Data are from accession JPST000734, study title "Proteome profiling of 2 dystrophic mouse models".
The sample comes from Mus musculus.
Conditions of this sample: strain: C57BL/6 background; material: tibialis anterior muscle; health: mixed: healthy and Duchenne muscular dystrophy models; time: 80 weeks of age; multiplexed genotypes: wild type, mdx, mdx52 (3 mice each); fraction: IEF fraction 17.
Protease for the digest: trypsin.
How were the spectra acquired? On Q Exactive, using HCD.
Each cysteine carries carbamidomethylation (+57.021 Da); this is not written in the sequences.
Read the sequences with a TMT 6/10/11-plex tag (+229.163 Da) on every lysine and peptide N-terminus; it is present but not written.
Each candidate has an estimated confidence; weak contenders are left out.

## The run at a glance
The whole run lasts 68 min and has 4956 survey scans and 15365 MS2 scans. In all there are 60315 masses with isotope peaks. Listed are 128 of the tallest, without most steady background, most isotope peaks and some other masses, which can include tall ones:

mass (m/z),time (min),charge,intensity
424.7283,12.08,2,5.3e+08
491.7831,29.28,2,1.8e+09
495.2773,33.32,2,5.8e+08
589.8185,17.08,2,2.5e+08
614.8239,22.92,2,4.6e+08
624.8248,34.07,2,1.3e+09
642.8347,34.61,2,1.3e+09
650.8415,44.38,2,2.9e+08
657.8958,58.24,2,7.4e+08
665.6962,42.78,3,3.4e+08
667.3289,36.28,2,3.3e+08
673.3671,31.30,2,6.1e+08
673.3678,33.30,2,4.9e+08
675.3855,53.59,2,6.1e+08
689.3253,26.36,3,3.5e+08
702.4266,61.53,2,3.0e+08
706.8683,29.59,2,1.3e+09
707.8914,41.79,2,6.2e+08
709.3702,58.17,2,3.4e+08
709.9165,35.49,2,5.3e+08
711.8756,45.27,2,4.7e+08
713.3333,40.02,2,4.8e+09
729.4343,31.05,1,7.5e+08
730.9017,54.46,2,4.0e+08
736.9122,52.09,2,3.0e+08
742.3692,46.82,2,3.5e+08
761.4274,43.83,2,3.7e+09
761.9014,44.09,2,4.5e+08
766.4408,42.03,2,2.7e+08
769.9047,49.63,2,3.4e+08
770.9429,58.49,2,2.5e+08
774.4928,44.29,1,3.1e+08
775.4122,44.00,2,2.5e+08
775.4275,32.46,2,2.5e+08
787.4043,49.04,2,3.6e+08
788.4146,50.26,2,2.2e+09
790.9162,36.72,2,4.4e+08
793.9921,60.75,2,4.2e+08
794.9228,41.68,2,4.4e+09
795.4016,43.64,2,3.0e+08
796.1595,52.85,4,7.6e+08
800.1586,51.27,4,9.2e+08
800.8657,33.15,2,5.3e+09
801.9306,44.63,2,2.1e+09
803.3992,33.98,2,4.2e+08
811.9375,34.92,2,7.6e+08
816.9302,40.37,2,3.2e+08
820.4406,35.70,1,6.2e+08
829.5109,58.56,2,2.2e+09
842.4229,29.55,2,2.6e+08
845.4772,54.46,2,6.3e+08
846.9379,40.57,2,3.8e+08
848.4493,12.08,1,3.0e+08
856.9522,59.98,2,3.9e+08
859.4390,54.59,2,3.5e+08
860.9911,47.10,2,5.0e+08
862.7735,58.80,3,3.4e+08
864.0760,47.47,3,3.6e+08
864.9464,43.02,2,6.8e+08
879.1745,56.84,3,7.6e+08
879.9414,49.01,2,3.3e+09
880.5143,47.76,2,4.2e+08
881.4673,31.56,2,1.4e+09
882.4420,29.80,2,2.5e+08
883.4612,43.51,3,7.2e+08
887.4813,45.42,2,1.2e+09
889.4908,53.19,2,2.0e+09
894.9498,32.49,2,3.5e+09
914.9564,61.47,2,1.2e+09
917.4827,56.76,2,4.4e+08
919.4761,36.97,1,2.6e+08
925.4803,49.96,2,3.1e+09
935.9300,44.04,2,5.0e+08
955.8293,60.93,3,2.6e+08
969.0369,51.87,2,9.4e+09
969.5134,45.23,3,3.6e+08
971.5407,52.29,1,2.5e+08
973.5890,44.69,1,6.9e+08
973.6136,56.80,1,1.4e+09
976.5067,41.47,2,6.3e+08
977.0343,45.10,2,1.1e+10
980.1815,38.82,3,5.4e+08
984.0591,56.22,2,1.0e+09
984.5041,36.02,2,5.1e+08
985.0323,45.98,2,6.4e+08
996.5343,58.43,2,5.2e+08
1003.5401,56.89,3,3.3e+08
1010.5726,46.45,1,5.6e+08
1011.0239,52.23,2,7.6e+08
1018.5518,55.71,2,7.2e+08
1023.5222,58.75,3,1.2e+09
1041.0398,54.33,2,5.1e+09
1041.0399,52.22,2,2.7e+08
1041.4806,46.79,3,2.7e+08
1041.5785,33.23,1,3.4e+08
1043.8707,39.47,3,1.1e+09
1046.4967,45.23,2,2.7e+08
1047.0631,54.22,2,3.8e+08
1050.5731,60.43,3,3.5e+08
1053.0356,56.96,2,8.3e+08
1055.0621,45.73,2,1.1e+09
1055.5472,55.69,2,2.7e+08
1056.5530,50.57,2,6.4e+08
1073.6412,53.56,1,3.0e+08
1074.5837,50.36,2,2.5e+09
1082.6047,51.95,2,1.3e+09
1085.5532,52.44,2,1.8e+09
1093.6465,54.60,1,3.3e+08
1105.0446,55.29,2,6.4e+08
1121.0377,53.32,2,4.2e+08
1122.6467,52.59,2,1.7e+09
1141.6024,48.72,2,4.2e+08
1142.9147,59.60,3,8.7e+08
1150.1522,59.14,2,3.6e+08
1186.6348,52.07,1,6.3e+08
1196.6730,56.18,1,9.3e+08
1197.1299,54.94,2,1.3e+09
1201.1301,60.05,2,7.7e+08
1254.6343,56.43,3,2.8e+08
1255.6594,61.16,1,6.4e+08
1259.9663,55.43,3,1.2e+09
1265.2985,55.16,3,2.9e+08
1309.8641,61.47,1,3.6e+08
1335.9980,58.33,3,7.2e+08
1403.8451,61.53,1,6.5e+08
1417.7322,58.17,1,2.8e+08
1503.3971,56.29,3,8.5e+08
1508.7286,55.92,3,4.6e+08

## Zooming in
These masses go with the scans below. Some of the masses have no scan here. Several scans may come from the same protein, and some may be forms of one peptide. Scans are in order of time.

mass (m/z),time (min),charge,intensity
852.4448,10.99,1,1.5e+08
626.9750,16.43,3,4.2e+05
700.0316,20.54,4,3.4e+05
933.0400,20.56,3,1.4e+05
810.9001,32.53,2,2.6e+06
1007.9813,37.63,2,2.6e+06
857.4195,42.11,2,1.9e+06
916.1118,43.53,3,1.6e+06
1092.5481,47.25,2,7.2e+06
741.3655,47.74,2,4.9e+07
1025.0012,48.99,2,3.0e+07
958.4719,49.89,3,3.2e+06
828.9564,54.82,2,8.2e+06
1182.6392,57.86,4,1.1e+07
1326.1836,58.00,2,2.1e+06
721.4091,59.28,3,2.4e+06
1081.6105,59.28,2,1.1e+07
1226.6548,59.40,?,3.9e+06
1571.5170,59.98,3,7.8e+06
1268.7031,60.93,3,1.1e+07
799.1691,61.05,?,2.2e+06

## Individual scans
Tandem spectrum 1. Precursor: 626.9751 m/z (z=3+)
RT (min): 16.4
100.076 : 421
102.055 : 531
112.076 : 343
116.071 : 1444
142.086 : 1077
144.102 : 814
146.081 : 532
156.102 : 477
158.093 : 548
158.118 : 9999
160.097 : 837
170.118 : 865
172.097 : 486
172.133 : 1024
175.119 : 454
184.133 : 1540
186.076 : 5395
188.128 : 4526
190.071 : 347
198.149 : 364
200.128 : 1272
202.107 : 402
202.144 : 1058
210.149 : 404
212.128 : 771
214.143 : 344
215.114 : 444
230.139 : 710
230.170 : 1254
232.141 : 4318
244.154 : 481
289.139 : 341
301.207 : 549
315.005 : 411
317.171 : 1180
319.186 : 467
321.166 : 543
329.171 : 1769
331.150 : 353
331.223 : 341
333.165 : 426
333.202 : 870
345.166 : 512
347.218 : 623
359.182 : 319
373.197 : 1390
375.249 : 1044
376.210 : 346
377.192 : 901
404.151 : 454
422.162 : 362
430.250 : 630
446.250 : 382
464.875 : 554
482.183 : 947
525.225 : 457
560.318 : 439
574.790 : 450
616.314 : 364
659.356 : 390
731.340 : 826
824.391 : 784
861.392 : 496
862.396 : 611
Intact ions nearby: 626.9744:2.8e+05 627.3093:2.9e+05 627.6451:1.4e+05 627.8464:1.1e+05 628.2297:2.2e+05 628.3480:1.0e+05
Peak identities: imm. E = 102.06, y1-NH3+ = 158.09, y1+ = 175.12, y2-NH3+ = 215.11, tag ion = 230.17, y2+ = 232.14, b1+ = 301.21, b2+ = 430.25, y8++ = 574.79, b4+ = 616.31, b5+ = 731.34, b11++ = 824.39
Possible peptides:
1. AEGEDEEGKEDGR 0.90

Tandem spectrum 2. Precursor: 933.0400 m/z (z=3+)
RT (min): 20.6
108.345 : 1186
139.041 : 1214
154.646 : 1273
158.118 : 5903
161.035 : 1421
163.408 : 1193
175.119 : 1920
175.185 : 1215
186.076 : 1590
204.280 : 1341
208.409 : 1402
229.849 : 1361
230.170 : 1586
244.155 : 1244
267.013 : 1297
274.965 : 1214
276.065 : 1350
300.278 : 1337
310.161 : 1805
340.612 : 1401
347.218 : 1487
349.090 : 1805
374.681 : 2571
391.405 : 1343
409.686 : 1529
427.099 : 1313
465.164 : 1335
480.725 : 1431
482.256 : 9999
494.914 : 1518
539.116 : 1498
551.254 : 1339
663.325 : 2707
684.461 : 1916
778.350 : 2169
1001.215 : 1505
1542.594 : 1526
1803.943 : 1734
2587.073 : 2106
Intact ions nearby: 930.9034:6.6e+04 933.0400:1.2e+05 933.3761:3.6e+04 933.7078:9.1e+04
Peak identities: y1+ = 175.12, tag ion = 230.17, b3++ = 310.16, b4++ = 374.68, b2+ = 482.26, y5+ = 663.33, y6+ = 778.35
Possible peptides:
1. HDHEM[Oxidation]EDCDTEM[Oxidation]EVDCSQLR 0.90

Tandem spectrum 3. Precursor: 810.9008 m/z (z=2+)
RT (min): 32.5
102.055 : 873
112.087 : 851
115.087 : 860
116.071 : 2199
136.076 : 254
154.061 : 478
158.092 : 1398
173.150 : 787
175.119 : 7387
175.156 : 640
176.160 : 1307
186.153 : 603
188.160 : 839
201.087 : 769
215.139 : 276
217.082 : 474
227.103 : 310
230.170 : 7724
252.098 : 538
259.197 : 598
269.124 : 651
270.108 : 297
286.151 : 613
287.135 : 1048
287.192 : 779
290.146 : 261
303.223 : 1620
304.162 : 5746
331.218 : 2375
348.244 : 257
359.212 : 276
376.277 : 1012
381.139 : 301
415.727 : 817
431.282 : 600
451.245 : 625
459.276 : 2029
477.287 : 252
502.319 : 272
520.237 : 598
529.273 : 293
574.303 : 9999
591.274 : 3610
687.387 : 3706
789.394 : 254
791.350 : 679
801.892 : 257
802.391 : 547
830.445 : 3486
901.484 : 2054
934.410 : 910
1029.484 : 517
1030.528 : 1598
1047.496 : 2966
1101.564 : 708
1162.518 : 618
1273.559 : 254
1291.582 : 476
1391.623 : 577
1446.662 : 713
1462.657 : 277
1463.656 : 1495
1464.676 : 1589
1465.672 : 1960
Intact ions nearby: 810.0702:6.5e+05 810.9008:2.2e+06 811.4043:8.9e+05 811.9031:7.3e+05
Peak identities: imm. E = 102.06, imm. R-NH3 = 112.09, y1-NH3+ = 158.09, y1+ = 175.12, int. AE = 201.09, int. SE = 217.08, tag ion = 230.17, y2-H2O+ = 286.15, y2-NH3+ = 287.14, a1+ = 303.22, y2+ = 304.16, b1+ = 331.22, a2+ = 431.28, b2+ = 459.28, y4+ = 520.24, b3+ = 574.30, y5+ = 591.27, b4+ = 687.39, y7+ = 791.35, prec-H2O++ = 801.89, prec-NH3++ = 802.39, b5+ = 830.45, b6+ = 901.48, y8+ = 934.41, y9-H2O+ = 1029.48, b7+ = 1030.53, y9+ = 1047.50, b8+ = 1101.56, y10+ = 1162.52, y11-NH3+ = 1273.56
Possible peptides:
1. TQDIE[Methyl]AEASEER 0.90

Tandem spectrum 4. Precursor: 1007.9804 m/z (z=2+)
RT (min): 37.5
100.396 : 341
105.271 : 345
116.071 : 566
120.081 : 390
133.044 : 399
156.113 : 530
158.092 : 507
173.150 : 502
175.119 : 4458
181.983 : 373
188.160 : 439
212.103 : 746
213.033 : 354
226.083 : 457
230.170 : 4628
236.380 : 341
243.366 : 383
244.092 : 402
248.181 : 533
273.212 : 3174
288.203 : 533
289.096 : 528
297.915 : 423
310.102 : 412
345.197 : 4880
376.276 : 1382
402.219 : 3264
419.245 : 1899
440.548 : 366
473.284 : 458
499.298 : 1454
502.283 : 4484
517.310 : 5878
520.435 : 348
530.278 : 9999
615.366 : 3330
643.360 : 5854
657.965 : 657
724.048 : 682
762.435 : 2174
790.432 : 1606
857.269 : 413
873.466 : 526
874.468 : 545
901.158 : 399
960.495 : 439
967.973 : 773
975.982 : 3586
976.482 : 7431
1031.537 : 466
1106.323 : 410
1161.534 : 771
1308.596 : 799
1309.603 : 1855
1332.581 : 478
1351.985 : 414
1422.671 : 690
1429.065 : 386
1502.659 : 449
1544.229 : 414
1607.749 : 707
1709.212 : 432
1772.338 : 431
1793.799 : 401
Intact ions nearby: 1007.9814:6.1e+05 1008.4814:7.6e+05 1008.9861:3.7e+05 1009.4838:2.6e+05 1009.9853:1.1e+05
Peak identities: imm. F = 120.08, imm. C(cam) = 133.04, y1-NH3+ = 158.09, y1+ = 175.12, tag ion = 230.17, int. QD = 244.09, y2+ = 288.20, int. CQ = 289.10, b1+ = 345.20, b2+ = 402.22, y4-H2O+ = 499.30, a3+ = 502.28, y4+ = 517.31, b3+ = 530.28, a4+ = 615.37, b4+ = 643.36, a5+ = 762.44, b5+ = 790.43, b6-CH4SO+ = 873.47, b6-CH4SO+ isotope = 874.47, b7-CH4SO+ = 960.50, prec-CH4SO++ = 975.98, prec-CH4SO++ isotope = 976.48, b8-CH4SO+ = 1031.54, y10-CH4SO+ = 1161.53, y11-CH4SO+ = 1308.60
Possible peptides:
1. DGQIFM[Oxidation]SACQDQTIR 0.99

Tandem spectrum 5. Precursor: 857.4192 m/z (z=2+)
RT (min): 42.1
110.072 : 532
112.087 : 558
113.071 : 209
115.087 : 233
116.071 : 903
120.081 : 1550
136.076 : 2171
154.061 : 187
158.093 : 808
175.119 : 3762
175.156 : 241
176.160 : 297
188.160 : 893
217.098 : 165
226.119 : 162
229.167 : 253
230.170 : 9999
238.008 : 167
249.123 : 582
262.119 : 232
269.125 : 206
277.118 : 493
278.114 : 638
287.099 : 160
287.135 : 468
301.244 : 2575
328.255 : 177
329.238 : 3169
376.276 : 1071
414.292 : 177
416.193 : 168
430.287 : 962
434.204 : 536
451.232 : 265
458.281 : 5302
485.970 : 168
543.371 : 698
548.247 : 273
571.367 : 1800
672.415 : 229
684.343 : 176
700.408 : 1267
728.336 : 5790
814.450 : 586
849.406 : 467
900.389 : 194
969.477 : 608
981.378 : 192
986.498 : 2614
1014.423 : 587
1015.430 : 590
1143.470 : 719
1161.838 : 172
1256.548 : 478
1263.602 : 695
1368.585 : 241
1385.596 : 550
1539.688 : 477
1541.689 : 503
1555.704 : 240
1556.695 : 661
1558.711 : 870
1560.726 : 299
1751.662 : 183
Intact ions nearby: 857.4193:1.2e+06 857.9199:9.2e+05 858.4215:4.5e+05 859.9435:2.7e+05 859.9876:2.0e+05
Peak identities: imm. R-NH3 = 112.09, imm. F = 120.08, imm. Y = 136.08, y1-NH3+ = 158.09, y1+ = 175.12, tag ion = 230.17, int. FE-CO = 249.12, int. NF = 262.12, int. FE = 277.12, int. YN = 278.11, int. NGD = 287.10, y2-NH3+ = 287.14, a1+ = 301.24, b1+ = 329.24, a2+ = 430.29, y3-NH3+ = 434.20, y3+ = 451.23, b2+ = 458.28, a3+ = 543.37, y4-NH3+ = 548.25, b3+ = 571.37, a4+ = 672.42, b4+ = 700.41, y5+ = 728.34, b5+ = 814.45, y7+ = 900.39, b7-NH3+ = 969.48, b7+ = 986.50, y8+ = 1014.42, y8+ isotope = 1015.43, y9+ = 1143.47, y10+ = 1256.55, b9+ = 1263.60, y11+ = 1385.60
Possible peptides:
1. VEIENGDYNFER 0.99

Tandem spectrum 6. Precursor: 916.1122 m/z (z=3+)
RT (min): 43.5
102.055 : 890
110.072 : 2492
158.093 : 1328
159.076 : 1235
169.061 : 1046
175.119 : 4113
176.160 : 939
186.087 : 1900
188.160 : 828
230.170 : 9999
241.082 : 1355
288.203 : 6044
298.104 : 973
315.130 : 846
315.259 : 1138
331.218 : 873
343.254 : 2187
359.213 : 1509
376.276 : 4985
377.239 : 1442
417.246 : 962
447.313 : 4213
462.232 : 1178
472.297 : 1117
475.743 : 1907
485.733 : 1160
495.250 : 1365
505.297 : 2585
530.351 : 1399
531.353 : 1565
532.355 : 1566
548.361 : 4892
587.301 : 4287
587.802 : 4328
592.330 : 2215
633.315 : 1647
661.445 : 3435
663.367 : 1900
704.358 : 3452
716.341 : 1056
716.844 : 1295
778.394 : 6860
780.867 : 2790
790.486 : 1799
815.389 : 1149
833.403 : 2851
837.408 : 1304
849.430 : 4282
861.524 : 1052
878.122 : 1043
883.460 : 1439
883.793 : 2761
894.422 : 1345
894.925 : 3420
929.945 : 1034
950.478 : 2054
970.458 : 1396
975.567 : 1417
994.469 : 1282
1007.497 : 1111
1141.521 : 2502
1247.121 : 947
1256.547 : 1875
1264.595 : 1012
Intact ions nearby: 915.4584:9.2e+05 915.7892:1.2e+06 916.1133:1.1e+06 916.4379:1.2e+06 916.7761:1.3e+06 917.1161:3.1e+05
Peak identities: imm. E = 102.06, imm. H = 110.07, y1-NH3+ = 158.09, y1+ = 175.12, tag ion = 230.17, y2+ = 288.20, int. GQE = 315.13, b1+ = 377.24, y3+ = 417.25, y8++ = 485.73, b2+ = 505.30, b3+ = 592.33, y5+ = 633.32, b4+ = 663.37, y6+ = 704.36, b5+ = 778.39, y7-H2O+ = 815.39, y7+ = 833.40, b6+ = 849.43, b7+ = 950.48, y8+ = 970.46, b8+ = 1007.50, y10+ = 1141.52, y11+ = 1256.55, b10+ = 1264.60
Possible peptides:
1. FQSADATGQELLDGNHEASEEIR 0.99

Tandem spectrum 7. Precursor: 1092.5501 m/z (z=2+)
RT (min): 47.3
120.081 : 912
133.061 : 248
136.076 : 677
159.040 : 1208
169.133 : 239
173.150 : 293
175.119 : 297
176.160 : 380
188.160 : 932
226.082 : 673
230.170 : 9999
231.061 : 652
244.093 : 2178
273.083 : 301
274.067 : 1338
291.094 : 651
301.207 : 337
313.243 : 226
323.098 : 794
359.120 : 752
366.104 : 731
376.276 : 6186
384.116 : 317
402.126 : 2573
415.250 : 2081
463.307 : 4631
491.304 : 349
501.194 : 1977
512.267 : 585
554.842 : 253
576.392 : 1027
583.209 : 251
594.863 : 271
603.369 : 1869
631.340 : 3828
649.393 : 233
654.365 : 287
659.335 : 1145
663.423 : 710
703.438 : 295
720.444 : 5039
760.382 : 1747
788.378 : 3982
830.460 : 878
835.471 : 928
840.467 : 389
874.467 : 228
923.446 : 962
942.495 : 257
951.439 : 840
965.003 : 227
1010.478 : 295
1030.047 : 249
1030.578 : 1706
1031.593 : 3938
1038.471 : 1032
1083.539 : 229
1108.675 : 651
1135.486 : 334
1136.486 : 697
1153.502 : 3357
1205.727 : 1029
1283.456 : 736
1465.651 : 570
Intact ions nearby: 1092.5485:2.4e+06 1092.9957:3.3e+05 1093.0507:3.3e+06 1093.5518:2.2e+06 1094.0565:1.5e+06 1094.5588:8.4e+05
Peak identities: imm. F = 120.08, imm. Y = 136.08, tag ion = 230.17, b1+ = 301.21, y1+ = 376.28, y2+ = 463.31, b3+ = 512.27, y3+ = 576.39, a4+ = 631.34, b4+ = 659.34, y4+ = 663.42, y5+ = 720.44, a5+ = 760.38, b5+ = 788.38, y6+ = 835.47, a6+ = 923.45, b6+ = 951.44, a7+ = 1010.48, y8+ = 1031.59, b7+ = 1038.47, prec-H2O++ = 1083.54, b8-H2O+ = 1135.49, b8+ = 1153.50
Possible peptides:
1. AD[Dehydrated]NFEYSDPVDGSISK 0.85
2. other 0.15

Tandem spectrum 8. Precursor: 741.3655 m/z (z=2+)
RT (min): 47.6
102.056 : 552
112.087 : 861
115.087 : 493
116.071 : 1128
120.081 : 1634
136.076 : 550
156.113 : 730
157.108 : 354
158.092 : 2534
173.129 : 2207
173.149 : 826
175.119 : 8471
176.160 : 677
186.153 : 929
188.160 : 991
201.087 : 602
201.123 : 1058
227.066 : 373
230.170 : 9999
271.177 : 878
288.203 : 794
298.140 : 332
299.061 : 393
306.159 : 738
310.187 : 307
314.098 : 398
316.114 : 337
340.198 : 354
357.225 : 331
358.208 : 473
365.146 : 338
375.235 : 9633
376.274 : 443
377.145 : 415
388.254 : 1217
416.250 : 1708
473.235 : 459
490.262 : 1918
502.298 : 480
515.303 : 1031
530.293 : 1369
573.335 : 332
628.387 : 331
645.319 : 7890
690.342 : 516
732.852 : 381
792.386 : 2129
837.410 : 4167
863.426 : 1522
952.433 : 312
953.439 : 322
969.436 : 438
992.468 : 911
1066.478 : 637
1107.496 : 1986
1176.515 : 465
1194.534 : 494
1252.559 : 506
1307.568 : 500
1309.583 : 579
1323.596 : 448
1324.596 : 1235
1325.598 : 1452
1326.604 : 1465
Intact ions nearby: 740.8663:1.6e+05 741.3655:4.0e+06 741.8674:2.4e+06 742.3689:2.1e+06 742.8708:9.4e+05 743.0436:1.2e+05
Peak identities: imm. E = 102.06, imm. R-NH3 = 112.09, imm. F = 120.08, y1-H2O+ = 157.11, y1-NH3+ = 158.09, int. SL-CO = 173.13, y1+ = 175.12, int. AE = 201.09, int. SL = 201.12, tag ion = 230.17, y2-NH3+ = 271.18, y2+ = 288.20, int. AED = 316.11, y3-H2O+ = 357.23, y3-NH3+ = 358.21, y3+ = 375.24, int. NDF = 377.15, a1+ = 388.25, b1+ = 416.25, y4-NH3+ = 473.24, y4+ = 490.26, a2+ = 502.30, b2+ = 530.29, b3+ = 645.32, y6+ = 690.34, prec-NH3++ = 732.85, b4+ = 792.39, y7+ = 837.41, b5+ = 863.43, y8+ = 952.43, y8+ isotope = 953.44, b6+ = 992.47, y9+ = 1066.48, b7+ = 1107.50, b8-H2O+ = 1176.52, b8+ = 1194.53
Possible peptides:
1. WNDFAEDSLR 0.99

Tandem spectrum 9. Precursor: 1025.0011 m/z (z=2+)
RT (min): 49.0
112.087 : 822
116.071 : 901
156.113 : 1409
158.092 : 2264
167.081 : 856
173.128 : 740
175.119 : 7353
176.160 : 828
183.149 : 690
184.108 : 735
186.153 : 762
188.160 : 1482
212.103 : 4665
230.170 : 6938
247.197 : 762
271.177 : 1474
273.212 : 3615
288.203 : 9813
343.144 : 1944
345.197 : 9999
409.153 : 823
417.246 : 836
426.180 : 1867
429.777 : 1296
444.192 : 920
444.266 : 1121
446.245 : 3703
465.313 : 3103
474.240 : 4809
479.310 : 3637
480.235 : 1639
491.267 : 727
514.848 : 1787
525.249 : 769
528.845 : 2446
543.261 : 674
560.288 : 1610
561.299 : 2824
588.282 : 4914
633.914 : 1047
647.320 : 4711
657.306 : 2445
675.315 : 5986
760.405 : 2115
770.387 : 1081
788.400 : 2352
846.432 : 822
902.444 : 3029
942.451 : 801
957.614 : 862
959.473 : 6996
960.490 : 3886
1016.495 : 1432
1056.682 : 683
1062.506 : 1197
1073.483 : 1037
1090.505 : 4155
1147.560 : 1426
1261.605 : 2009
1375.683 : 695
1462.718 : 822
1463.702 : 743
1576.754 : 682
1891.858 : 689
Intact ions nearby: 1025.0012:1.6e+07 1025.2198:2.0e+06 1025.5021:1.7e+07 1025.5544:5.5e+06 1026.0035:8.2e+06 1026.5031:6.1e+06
Peak identities: imm. R-NH3 = 112.09, y1-NH3+ = 158.09, y1+ = 175.12, int. PN-CO = 184.11, int. PN = 212.10, tag ion = 230.17, y2-NH3+ = 271.18, y2+ = 288.20, int. MPN = 343.14, b1+ = 345.20, y3+ = 417.25, int. PNMT = 444.19, a2+ = 446.25, b2+ = 474.24, int. PNMTV = 543.26, a3+ = 560.29, b3+ = 588.28, a4+ = 647.32, b4-H2O+ = 657.31, b4+ = 675.32, a5+ = 760.41, b5-H2O+ = 770.39, b5+ = 788.40, b6+ = 902.44, b7+ = 959.47, prec-NH3++ = 1016.50, a8+ = 1062.51, b8-NH3+ = 1073.48, b8+ = 1090.51, y10+ = 1147.56, y11+ = 1261.61
Possible peptides:
1. DENSINGMPNMTVELR 0.99

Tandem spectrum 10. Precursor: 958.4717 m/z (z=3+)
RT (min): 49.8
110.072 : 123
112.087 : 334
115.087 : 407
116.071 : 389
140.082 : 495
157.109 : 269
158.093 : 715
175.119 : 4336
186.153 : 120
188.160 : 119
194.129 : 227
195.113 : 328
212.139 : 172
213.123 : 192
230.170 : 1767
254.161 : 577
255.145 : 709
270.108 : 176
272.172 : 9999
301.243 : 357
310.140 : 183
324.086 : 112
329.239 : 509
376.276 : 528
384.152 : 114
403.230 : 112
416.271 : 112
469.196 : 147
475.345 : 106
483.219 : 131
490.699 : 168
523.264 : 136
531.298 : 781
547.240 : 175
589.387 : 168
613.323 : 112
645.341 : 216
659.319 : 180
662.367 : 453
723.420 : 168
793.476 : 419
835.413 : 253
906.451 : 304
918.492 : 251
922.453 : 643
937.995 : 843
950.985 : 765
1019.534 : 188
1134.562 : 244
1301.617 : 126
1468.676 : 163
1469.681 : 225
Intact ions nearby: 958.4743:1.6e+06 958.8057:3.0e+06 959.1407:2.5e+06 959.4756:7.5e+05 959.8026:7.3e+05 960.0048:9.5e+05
Peak identities: imm. R-NH3 = 112.09, y1-H2O+ = 157.11, y1-NH3+ = 158.09, y1+ = 175.12, int. PP = 195.11, tag ion = 230.17, y2-H2O+ = 254.16, y2-NH3+ = 255.15, y2+ = 272.17, a1+ = 301.24, int. PPD = 310.14, b1+ = 329.24, b2+ = 416.27, b3+ = 531.30, b4+ = 645.34, b5+ = 835.41, b6+ = 906.45, b7+ = 1019.53, b8+ = 1134.56, b22++ = 1301.62
Possible peptides:
1. VSDNW[Trp->Kynurenin]AIDSSAVSDWNVGRPPDPR 0.40
2. other 0.60

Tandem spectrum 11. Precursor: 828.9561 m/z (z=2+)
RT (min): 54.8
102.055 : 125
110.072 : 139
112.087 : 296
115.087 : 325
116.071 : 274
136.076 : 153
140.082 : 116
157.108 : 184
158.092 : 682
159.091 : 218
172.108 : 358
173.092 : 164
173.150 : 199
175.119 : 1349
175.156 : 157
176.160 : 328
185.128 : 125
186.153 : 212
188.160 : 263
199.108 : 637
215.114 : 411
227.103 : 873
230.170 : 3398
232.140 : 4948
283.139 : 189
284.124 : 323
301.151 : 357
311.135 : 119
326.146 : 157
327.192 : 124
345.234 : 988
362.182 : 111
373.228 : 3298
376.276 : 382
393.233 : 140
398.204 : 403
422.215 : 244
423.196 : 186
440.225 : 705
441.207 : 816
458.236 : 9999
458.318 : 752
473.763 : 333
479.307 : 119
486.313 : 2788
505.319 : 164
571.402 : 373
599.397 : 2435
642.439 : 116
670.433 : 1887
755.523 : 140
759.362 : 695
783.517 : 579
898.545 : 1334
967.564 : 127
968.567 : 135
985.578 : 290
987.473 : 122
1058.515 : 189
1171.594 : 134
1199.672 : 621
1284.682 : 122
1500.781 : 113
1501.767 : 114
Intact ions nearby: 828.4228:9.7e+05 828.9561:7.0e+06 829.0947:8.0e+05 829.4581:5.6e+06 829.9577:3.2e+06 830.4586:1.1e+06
Peak identities: imm. E = 102.06, imm. R-NH3 = 112.09, y1-H2O+ = 157.11, y1-NH3+ = 158.09, y1+ = 175.12, int. LA = 185.13, int. PE-CO = 199.11, y2-NH3+ = 215.11, int. PE = 227.10, tag ion = 230.17, y2+ = 232.14, int. PEG = 284.12, a1+ = 345.23, b1+ = 373.23, y4-H2O+ = 440.23, y4-NH3+ = 441.21, y4+ = 458.24, a2+ = 458.32, b2+ = 486.31, a3+ = 571.40, b3+ = 599.40, a4+ = 642.44, b4+ = 670.43, a5+ = 755.52, y7+ = 759.36, b5+ = 783.52, b6+ = 898.55, b7-H2O+ = 967.56, b7-H2O+ isotope = 968.57, b7+ = 985.58, y9+ = 987.47, y10+ = 1058.52, y11+ = 1171.59, b9+ = 1199.67, y12+ = 1284.68
Possible peptides:
1. E[Methyl]LLALDSVDPEGR 0.90

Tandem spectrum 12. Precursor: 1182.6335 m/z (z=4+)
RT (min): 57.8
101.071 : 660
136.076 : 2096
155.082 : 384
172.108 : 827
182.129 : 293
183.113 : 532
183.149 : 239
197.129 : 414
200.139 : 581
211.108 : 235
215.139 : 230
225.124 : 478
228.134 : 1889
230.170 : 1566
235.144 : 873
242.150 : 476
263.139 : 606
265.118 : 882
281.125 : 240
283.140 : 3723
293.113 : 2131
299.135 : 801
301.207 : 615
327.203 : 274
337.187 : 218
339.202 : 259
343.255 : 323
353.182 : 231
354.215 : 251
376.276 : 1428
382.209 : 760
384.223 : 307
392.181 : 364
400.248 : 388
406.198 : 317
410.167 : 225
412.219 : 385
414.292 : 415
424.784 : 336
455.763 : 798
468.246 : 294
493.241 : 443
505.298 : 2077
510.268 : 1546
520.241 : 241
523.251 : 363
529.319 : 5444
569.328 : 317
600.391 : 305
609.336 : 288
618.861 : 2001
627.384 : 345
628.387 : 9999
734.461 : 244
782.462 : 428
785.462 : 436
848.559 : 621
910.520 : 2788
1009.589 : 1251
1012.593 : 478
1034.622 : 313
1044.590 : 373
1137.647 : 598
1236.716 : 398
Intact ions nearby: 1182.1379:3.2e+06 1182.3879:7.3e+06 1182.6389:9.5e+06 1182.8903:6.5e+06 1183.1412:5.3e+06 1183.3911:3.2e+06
Peak identities: imm. Q = 101.07, imm. Y = 136.08, int. PG = 155.08, int. VP = 197.13, int. QV-CO = 200.14, int. QV = 228.13, tag ion = 230.17, int. VY-CO = 235.14, int. LQ = 242.15, int. VY = 263.14, int. YE-CO = 265.12, int. PGQ = 283.14, int. YE = 293.11, b1+ = 301.21, int. VQV = 327.20, int. LQP = 339.20, y1+ = 376.28, int. VPGQ = 382.21, int. VYE = 392.18, int. YEL = 406.20, b2+ = 414.29, y3++ = 424.78, int. ELQP = 468.25, int. PGQVQ = 510.27, int. QVYE = 520.24, b3+ = 529.32, a4+ = 600.39, int. PGQVQV = 609.34, b4+ = 628.39, b6+ = 782.46, y3+ = 848.56, b7+ = 910.52, b8+ = 1009.59, y15-CH4SO++ = 1012.59, y5+ = 1034.62, y15++ = 1044.59, b9+ = 1137.65, b10+ = 1236.72
Possible peptides:
1. AIDVPGQVQVYELQPSN[Deamidated]LEAEQPLQEIM[Oxidation]GAVVADKDK via the M+1 peak 0.50
2. AIDVPGQVQVYELQPSNLEAEQ[Deamidated]PLQEIM[Oxidation]GAVVADKDK via the M+1 peak 0.15
3. AIDVPGQVQVYELQ[Deamidated]PSNLEAEQPLQEIM[Oxidation]GAVVADKDK via the M+1 peak 0.15
4. AIDVPGQVQVYELQPSNLEAEQPLQEIM[Oxidation]GAVVADKDK via the M+2 peak 0.05
5. other 0.15
The extra dalton could be deamidation or an isotope peak.

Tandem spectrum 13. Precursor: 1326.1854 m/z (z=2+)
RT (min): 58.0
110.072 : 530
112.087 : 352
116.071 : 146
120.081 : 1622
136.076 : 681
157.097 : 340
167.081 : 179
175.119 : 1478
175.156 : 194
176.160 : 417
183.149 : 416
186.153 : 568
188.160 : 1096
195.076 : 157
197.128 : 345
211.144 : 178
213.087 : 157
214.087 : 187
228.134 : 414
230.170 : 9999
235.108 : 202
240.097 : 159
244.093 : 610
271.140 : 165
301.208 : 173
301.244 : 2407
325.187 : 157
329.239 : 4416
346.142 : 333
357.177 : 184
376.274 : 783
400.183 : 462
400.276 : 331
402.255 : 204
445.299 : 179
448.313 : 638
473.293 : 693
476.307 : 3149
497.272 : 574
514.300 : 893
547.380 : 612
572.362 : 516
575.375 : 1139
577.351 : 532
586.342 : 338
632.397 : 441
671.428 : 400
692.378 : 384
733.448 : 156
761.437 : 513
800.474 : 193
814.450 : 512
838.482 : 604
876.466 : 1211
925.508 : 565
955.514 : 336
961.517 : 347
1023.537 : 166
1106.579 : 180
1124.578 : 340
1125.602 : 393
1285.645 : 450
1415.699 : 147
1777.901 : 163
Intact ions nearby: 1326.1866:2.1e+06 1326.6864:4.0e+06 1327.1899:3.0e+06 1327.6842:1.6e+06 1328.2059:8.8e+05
Peak identities: imm. R-NH3 = 112.09, imm. F = 120.08, int. VG = 157.10, y1+ = 175.12, int. PL-CO = 183.15, int. PV = 197.13, int. PL = 211.14, int. VQ = 228.13, tag ion = 230.17, a1+ = 301.24, int. PVQ = 325.19, b1+ = 329.24, a2+ = 448.31, b2+ = 476.31, y4-NH3+ = 497.27, y4+ = 514.30, a3+ = 547.38, b3+ = 575.38, b4+ = 632.40, a5+ = 733.45, b5+ = 761.44, y7+ = 838.48, b6+ = 876.47, y8+ = 925.51, b7+ = 1023.54, b8-H2O+ = 1106.58, b8+ = 1124.58, y11+ = 1285.65
Possible peptides:
1. VFVGEDFTIECTVSPVQPLER 0.99

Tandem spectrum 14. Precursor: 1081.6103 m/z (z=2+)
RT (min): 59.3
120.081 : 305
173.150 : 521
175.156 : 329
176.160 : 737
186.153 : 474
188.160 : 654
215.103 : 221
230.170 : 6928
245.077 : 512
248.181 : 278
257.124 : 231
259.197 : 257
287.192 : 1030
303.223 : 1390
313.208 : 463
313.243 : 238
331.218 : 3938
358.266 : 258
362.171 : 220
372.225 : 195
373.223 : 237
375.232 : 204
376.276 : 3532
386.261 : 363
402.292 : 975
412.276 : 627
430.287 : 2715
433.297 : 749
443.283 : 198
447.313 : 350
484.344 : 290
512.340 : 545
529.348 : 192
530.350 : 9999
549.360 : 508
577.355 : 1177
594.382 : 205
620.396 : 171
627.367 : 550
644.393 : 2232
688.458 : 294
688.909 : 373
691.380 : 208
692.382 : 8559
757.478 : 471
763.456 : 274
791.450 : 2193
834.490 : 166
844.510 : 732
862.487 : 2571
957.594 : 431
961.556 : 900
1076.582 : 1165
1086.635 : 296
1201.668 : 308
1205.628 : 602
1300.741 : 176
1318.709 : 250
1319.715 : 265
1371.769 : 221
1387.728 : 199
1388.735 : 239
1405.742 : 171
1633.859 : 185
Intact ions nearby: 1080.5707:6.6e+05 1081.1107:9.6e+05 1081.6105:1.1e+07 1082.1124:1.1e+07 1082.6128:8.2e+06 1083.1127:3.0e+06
Peak identities: imm. F = 120.08, int. DV = 215.10, tag ion = 230.17, int. DE = 245.08, a1+ = 303.22, b1+ = 331.22, y1-H2O+ = 358.27, int. VFD = 362.17, y1+ = 376.28, a2+ = 402.29, b2-H2O+ = 412.28, b2+ = 430.29, y2+ = 433.30, y3-H2O+ = 512.34, y3+ = 530.35, a3+ = 549.36, b3+ = 577.36, y4-NH3+ = 627.37, y4+ = 644.39, b4+ = 692.38, y5+ = 757.48, a5+ = 763.46, b5+ = 791.45, a6+ = 834.49, y6+ = 844.51, b6+ = 862.49, y7+ = 957.59, b7+ = 961.56, b8+ = 1076.58, y8+ = 1086.64, y9+ = 1201.67, b9+ = 1205.63, y10+ = 1300.74, b10+ = 1318.71, b10+ isotope = 1319.72, y11+ = 1371.77, b11-H2O+ = 1387.73, b11-H2O+ isotope = 1388.74, b11+ = 1405.74
Possible peptides:
1. TVFDVAVDELSLNPGK 0.99

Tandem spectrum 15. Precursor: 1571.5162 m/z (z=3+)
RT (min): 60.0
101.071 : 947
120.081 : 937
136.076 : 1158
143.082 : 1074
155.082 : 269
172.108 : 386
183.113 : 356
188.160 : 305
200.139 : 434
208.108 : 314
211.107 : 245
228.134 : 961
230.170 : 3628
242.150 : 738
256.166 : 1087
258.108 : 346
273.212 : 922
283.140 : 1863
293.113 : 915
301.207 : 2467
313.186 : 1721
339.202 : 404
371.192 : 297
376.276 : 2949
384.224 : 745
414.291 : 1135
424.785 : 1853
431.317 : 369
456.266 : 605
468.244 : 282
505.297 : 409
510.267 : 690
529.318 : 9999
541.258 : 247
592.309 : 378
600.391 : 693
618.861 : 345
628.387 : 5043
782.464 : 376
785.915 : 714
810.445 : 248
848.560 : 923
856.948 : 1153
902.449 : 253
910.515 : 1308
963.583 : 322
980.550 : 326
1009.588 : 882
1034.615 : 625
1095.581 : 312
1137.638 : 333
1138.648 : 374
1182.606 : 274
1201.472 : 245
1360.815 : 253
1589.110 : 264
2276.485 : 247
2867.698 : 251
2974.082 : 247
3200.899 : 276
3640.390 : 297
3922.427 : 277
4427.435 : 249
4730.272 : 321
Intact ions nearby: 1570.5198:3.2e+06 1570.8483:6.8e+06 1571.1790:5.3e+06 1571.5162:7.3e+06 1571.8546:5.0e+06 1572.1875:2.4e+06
Peak identities: imm. Q = 101.07, imm. Y = 136.08, int. PG = 155.08, int. QV-CO = 200.14, int. QV = 228.13, tag ion = 230.17, int. LQ = 242.15, int. EQ = 258.11, a1+ = 273.21, int. PGQ = 283.14, int. YE = 293.11, b1+ = 301.21, int. LQP = 339.20, int. ELQ = 371.19, y1+ = 376.28, b2+ = 414.29, y3++ = 424.79, int. ELQP = 468.24, int. PGQVQ = 510.27, b3+ = 529.32, int. PSNLE = 541.26, a4+ = 600.39, b4+ = 628.39, b6+ = 782.46, y3+ = 848.56, b7+ = 910.52, y4+ = 963.58, b8+ = 1009.59, y5+ = 1034.62, b9+ = 1137.64, b9+ isotope = 1138.65, y9+ = 1360.82
Possible peptides:
1. AIDVPGQVQVYELQPSNLEAEQPLQEIMGAVVADKDK via the M+3 peak 0.45
2. AIDVPGQVQVYELQPSN[Deamidated]LEAEQPLQEIMGAVVADKDK via the M+2 peak 0.25
3. AIDVPGQVQVYELQPSNLEAEQPLQ[Deamidated]EIMGAVVADKDK via the M+2 peak 0.05
4. AIDVPGQVQVYELQ[Deamidated]PSNLEAEQPLQEIMGAVVADKDK via the M+2 peak 0.05
5. other 0.20
The extra dalton could be deamidation or an isotope peak.

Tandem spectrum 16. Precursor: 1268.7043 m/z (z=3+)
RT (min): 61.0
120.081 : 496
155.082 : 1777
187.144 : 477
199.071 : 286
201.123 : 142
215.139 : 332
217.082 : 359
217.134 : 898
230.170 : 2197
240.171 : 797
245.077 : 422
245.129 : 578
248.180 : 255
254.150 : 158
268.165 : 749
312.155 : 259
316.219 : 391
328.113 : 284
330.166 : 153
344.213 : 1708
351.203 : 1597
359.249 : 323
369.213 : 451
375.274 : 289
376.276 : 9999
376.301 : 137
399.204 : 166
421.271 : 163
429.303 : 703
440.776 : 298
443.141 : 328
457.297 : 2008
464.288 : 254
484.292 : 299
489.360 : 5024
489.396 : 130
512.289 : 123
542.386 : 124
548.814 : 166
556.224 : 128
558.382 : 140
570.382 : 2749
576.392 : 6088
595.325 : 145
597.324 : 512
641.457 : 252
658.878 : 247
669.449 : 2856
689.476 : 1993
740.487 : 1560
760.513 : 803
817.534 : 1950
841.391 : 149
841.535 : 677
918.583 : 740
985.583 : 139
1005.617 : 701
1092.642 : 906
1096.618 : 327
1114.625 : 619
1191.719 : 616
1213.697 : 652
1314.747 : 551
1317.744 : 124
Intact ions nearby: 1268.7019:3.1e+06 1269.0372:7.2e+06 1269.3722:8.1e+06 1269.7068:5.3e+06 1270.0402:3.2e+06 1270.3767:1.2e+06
Peak identities: imm. F = 120.08, int. PG = 155.08, int. IT-CO = 187.14, int. SE-H2O = 199.07, int. VT = 201.12, int. IT = 215.14, int. SE = 217.08, int. PF-CO = 217.13, tag ion = 230.17, int. DE = 245.08, int. PF = 245.13, int. PGI = 268.17, int. EVT-H2O = 312.16, a1+ = 316.22, int. EVT = 330.17, b1+ = 344.21, y1-NH3+ = 359.25, int. PGIT = 369.21, y1+ = 376.28, int. PFPG = 399.20, a2+ = 429.30, b2+ = 457.30, y2+ = 489.36, int. PFPGI = 512.29, a3+ = 542.39, y3-H2O+ = 558.38, b3+ = 570.38, y3+ = 576.39, int. PGITID = 597.32, a4+ = 641.46, b4+ = 669.45, y4+ = 689.48, b5+ = 740.49, y5+ = 760.51, y6+ = 817.53, b6+ = 841.54, y7+ = 918.58, b8+ = 985.58, y8+ = 1005.62, y9+ = 1092.64, b9-H2O+ = 1096.62, b9+ = 1114.63, y10+ = 1191.72, b10+ = 1213.70, b11+ = 1314.75
Possible peptides:
1. NILVATGSEVTPFPGITIDEDTIVSSTGALSLK 0.99

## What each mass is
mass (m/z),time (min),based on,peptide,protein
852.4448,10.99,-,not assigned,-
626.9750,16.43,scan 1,AEGEDEEGKEDGR,Akap8l
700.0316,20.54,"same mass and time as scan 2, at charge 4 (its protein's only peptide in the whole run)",HDHEM[Oxidation]EDCDTEM[Oxidation]EVDCSQLR,Ranbp9 (rests on one peptide)
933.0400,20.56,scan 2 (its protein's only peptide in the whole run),HDHEM[Oxidation]EDCDTEM[Oxidation]EVDCSQLR,Ranbp9 (rests on one peptide)
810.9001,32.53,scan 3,TQDIE[Methyl]AEASEER,Srl
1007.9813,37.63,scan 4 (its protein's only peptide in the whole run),DGQIFM[Oxidation]SACQDQTIR,Dcaf11 (rests on one peptide)
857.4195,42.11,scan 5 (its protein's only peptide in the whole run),VEIENGDYNFER,Slfn5 (rests on one peptide)
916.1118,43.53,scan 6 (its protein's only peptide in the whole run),FQSADATGQELLDGNHEASEEIR,Spta1 (rests on one peptide)
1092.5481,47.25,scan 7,AD[Dehydrated]NFEYSDPVDGSISK,Pgm1
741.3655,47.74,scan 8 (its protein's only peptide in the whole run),WNDFAEDSLR,Opa1 (rests on one peptide)
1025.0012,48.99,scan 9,DENSINGMPNMTVELR,Agl
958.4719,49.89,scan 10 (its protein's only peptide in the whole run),VSDNW[Trp->Kynurenin]AIDSSAVSDWNVGRPPDPR (only a guess),"Acp1 (or a close relative), if the peptide is right (rests on one peptide)"
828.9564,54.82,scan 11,E[Methyl]LLALDSVDPEGR,Bag3
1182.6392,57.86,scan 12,AIDVPGQVQVYELQPSN[Deamidated]LEAEQPLQEIM[Oxidation]GAVVADKDK via the M+1 peak (uncertain),Bag3
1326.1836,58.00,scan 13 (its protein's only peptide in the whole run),VFVGEDFTIECTVSPVQPLER,Icam2 (rests on one peptide)
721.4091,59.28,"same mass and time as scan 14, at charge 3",TVFDVAVDELSLNPGK,Hk2
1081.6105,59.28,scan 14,TVFDVAVDELSLNPGK,Hk2
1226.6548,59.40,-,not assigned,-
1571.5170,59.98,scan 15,AIDVPGQVQVYELQPSNLEAEQPLQEIMGAVVADKDK via the M+3 peak (uncertain),Bag3
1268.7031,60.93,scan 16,NILVATGSEVTPFPGITIDEDTIVSSTGALSLK,Dld
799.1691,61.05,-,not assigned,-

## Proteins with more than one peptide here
- Scans 11, 12 and 15: 2 peptides of BAG family molecular chaperone regulator 3 (Bag3, Q9JLV1). These scans cover residues 466-478 and 503-539 of its 577 residues.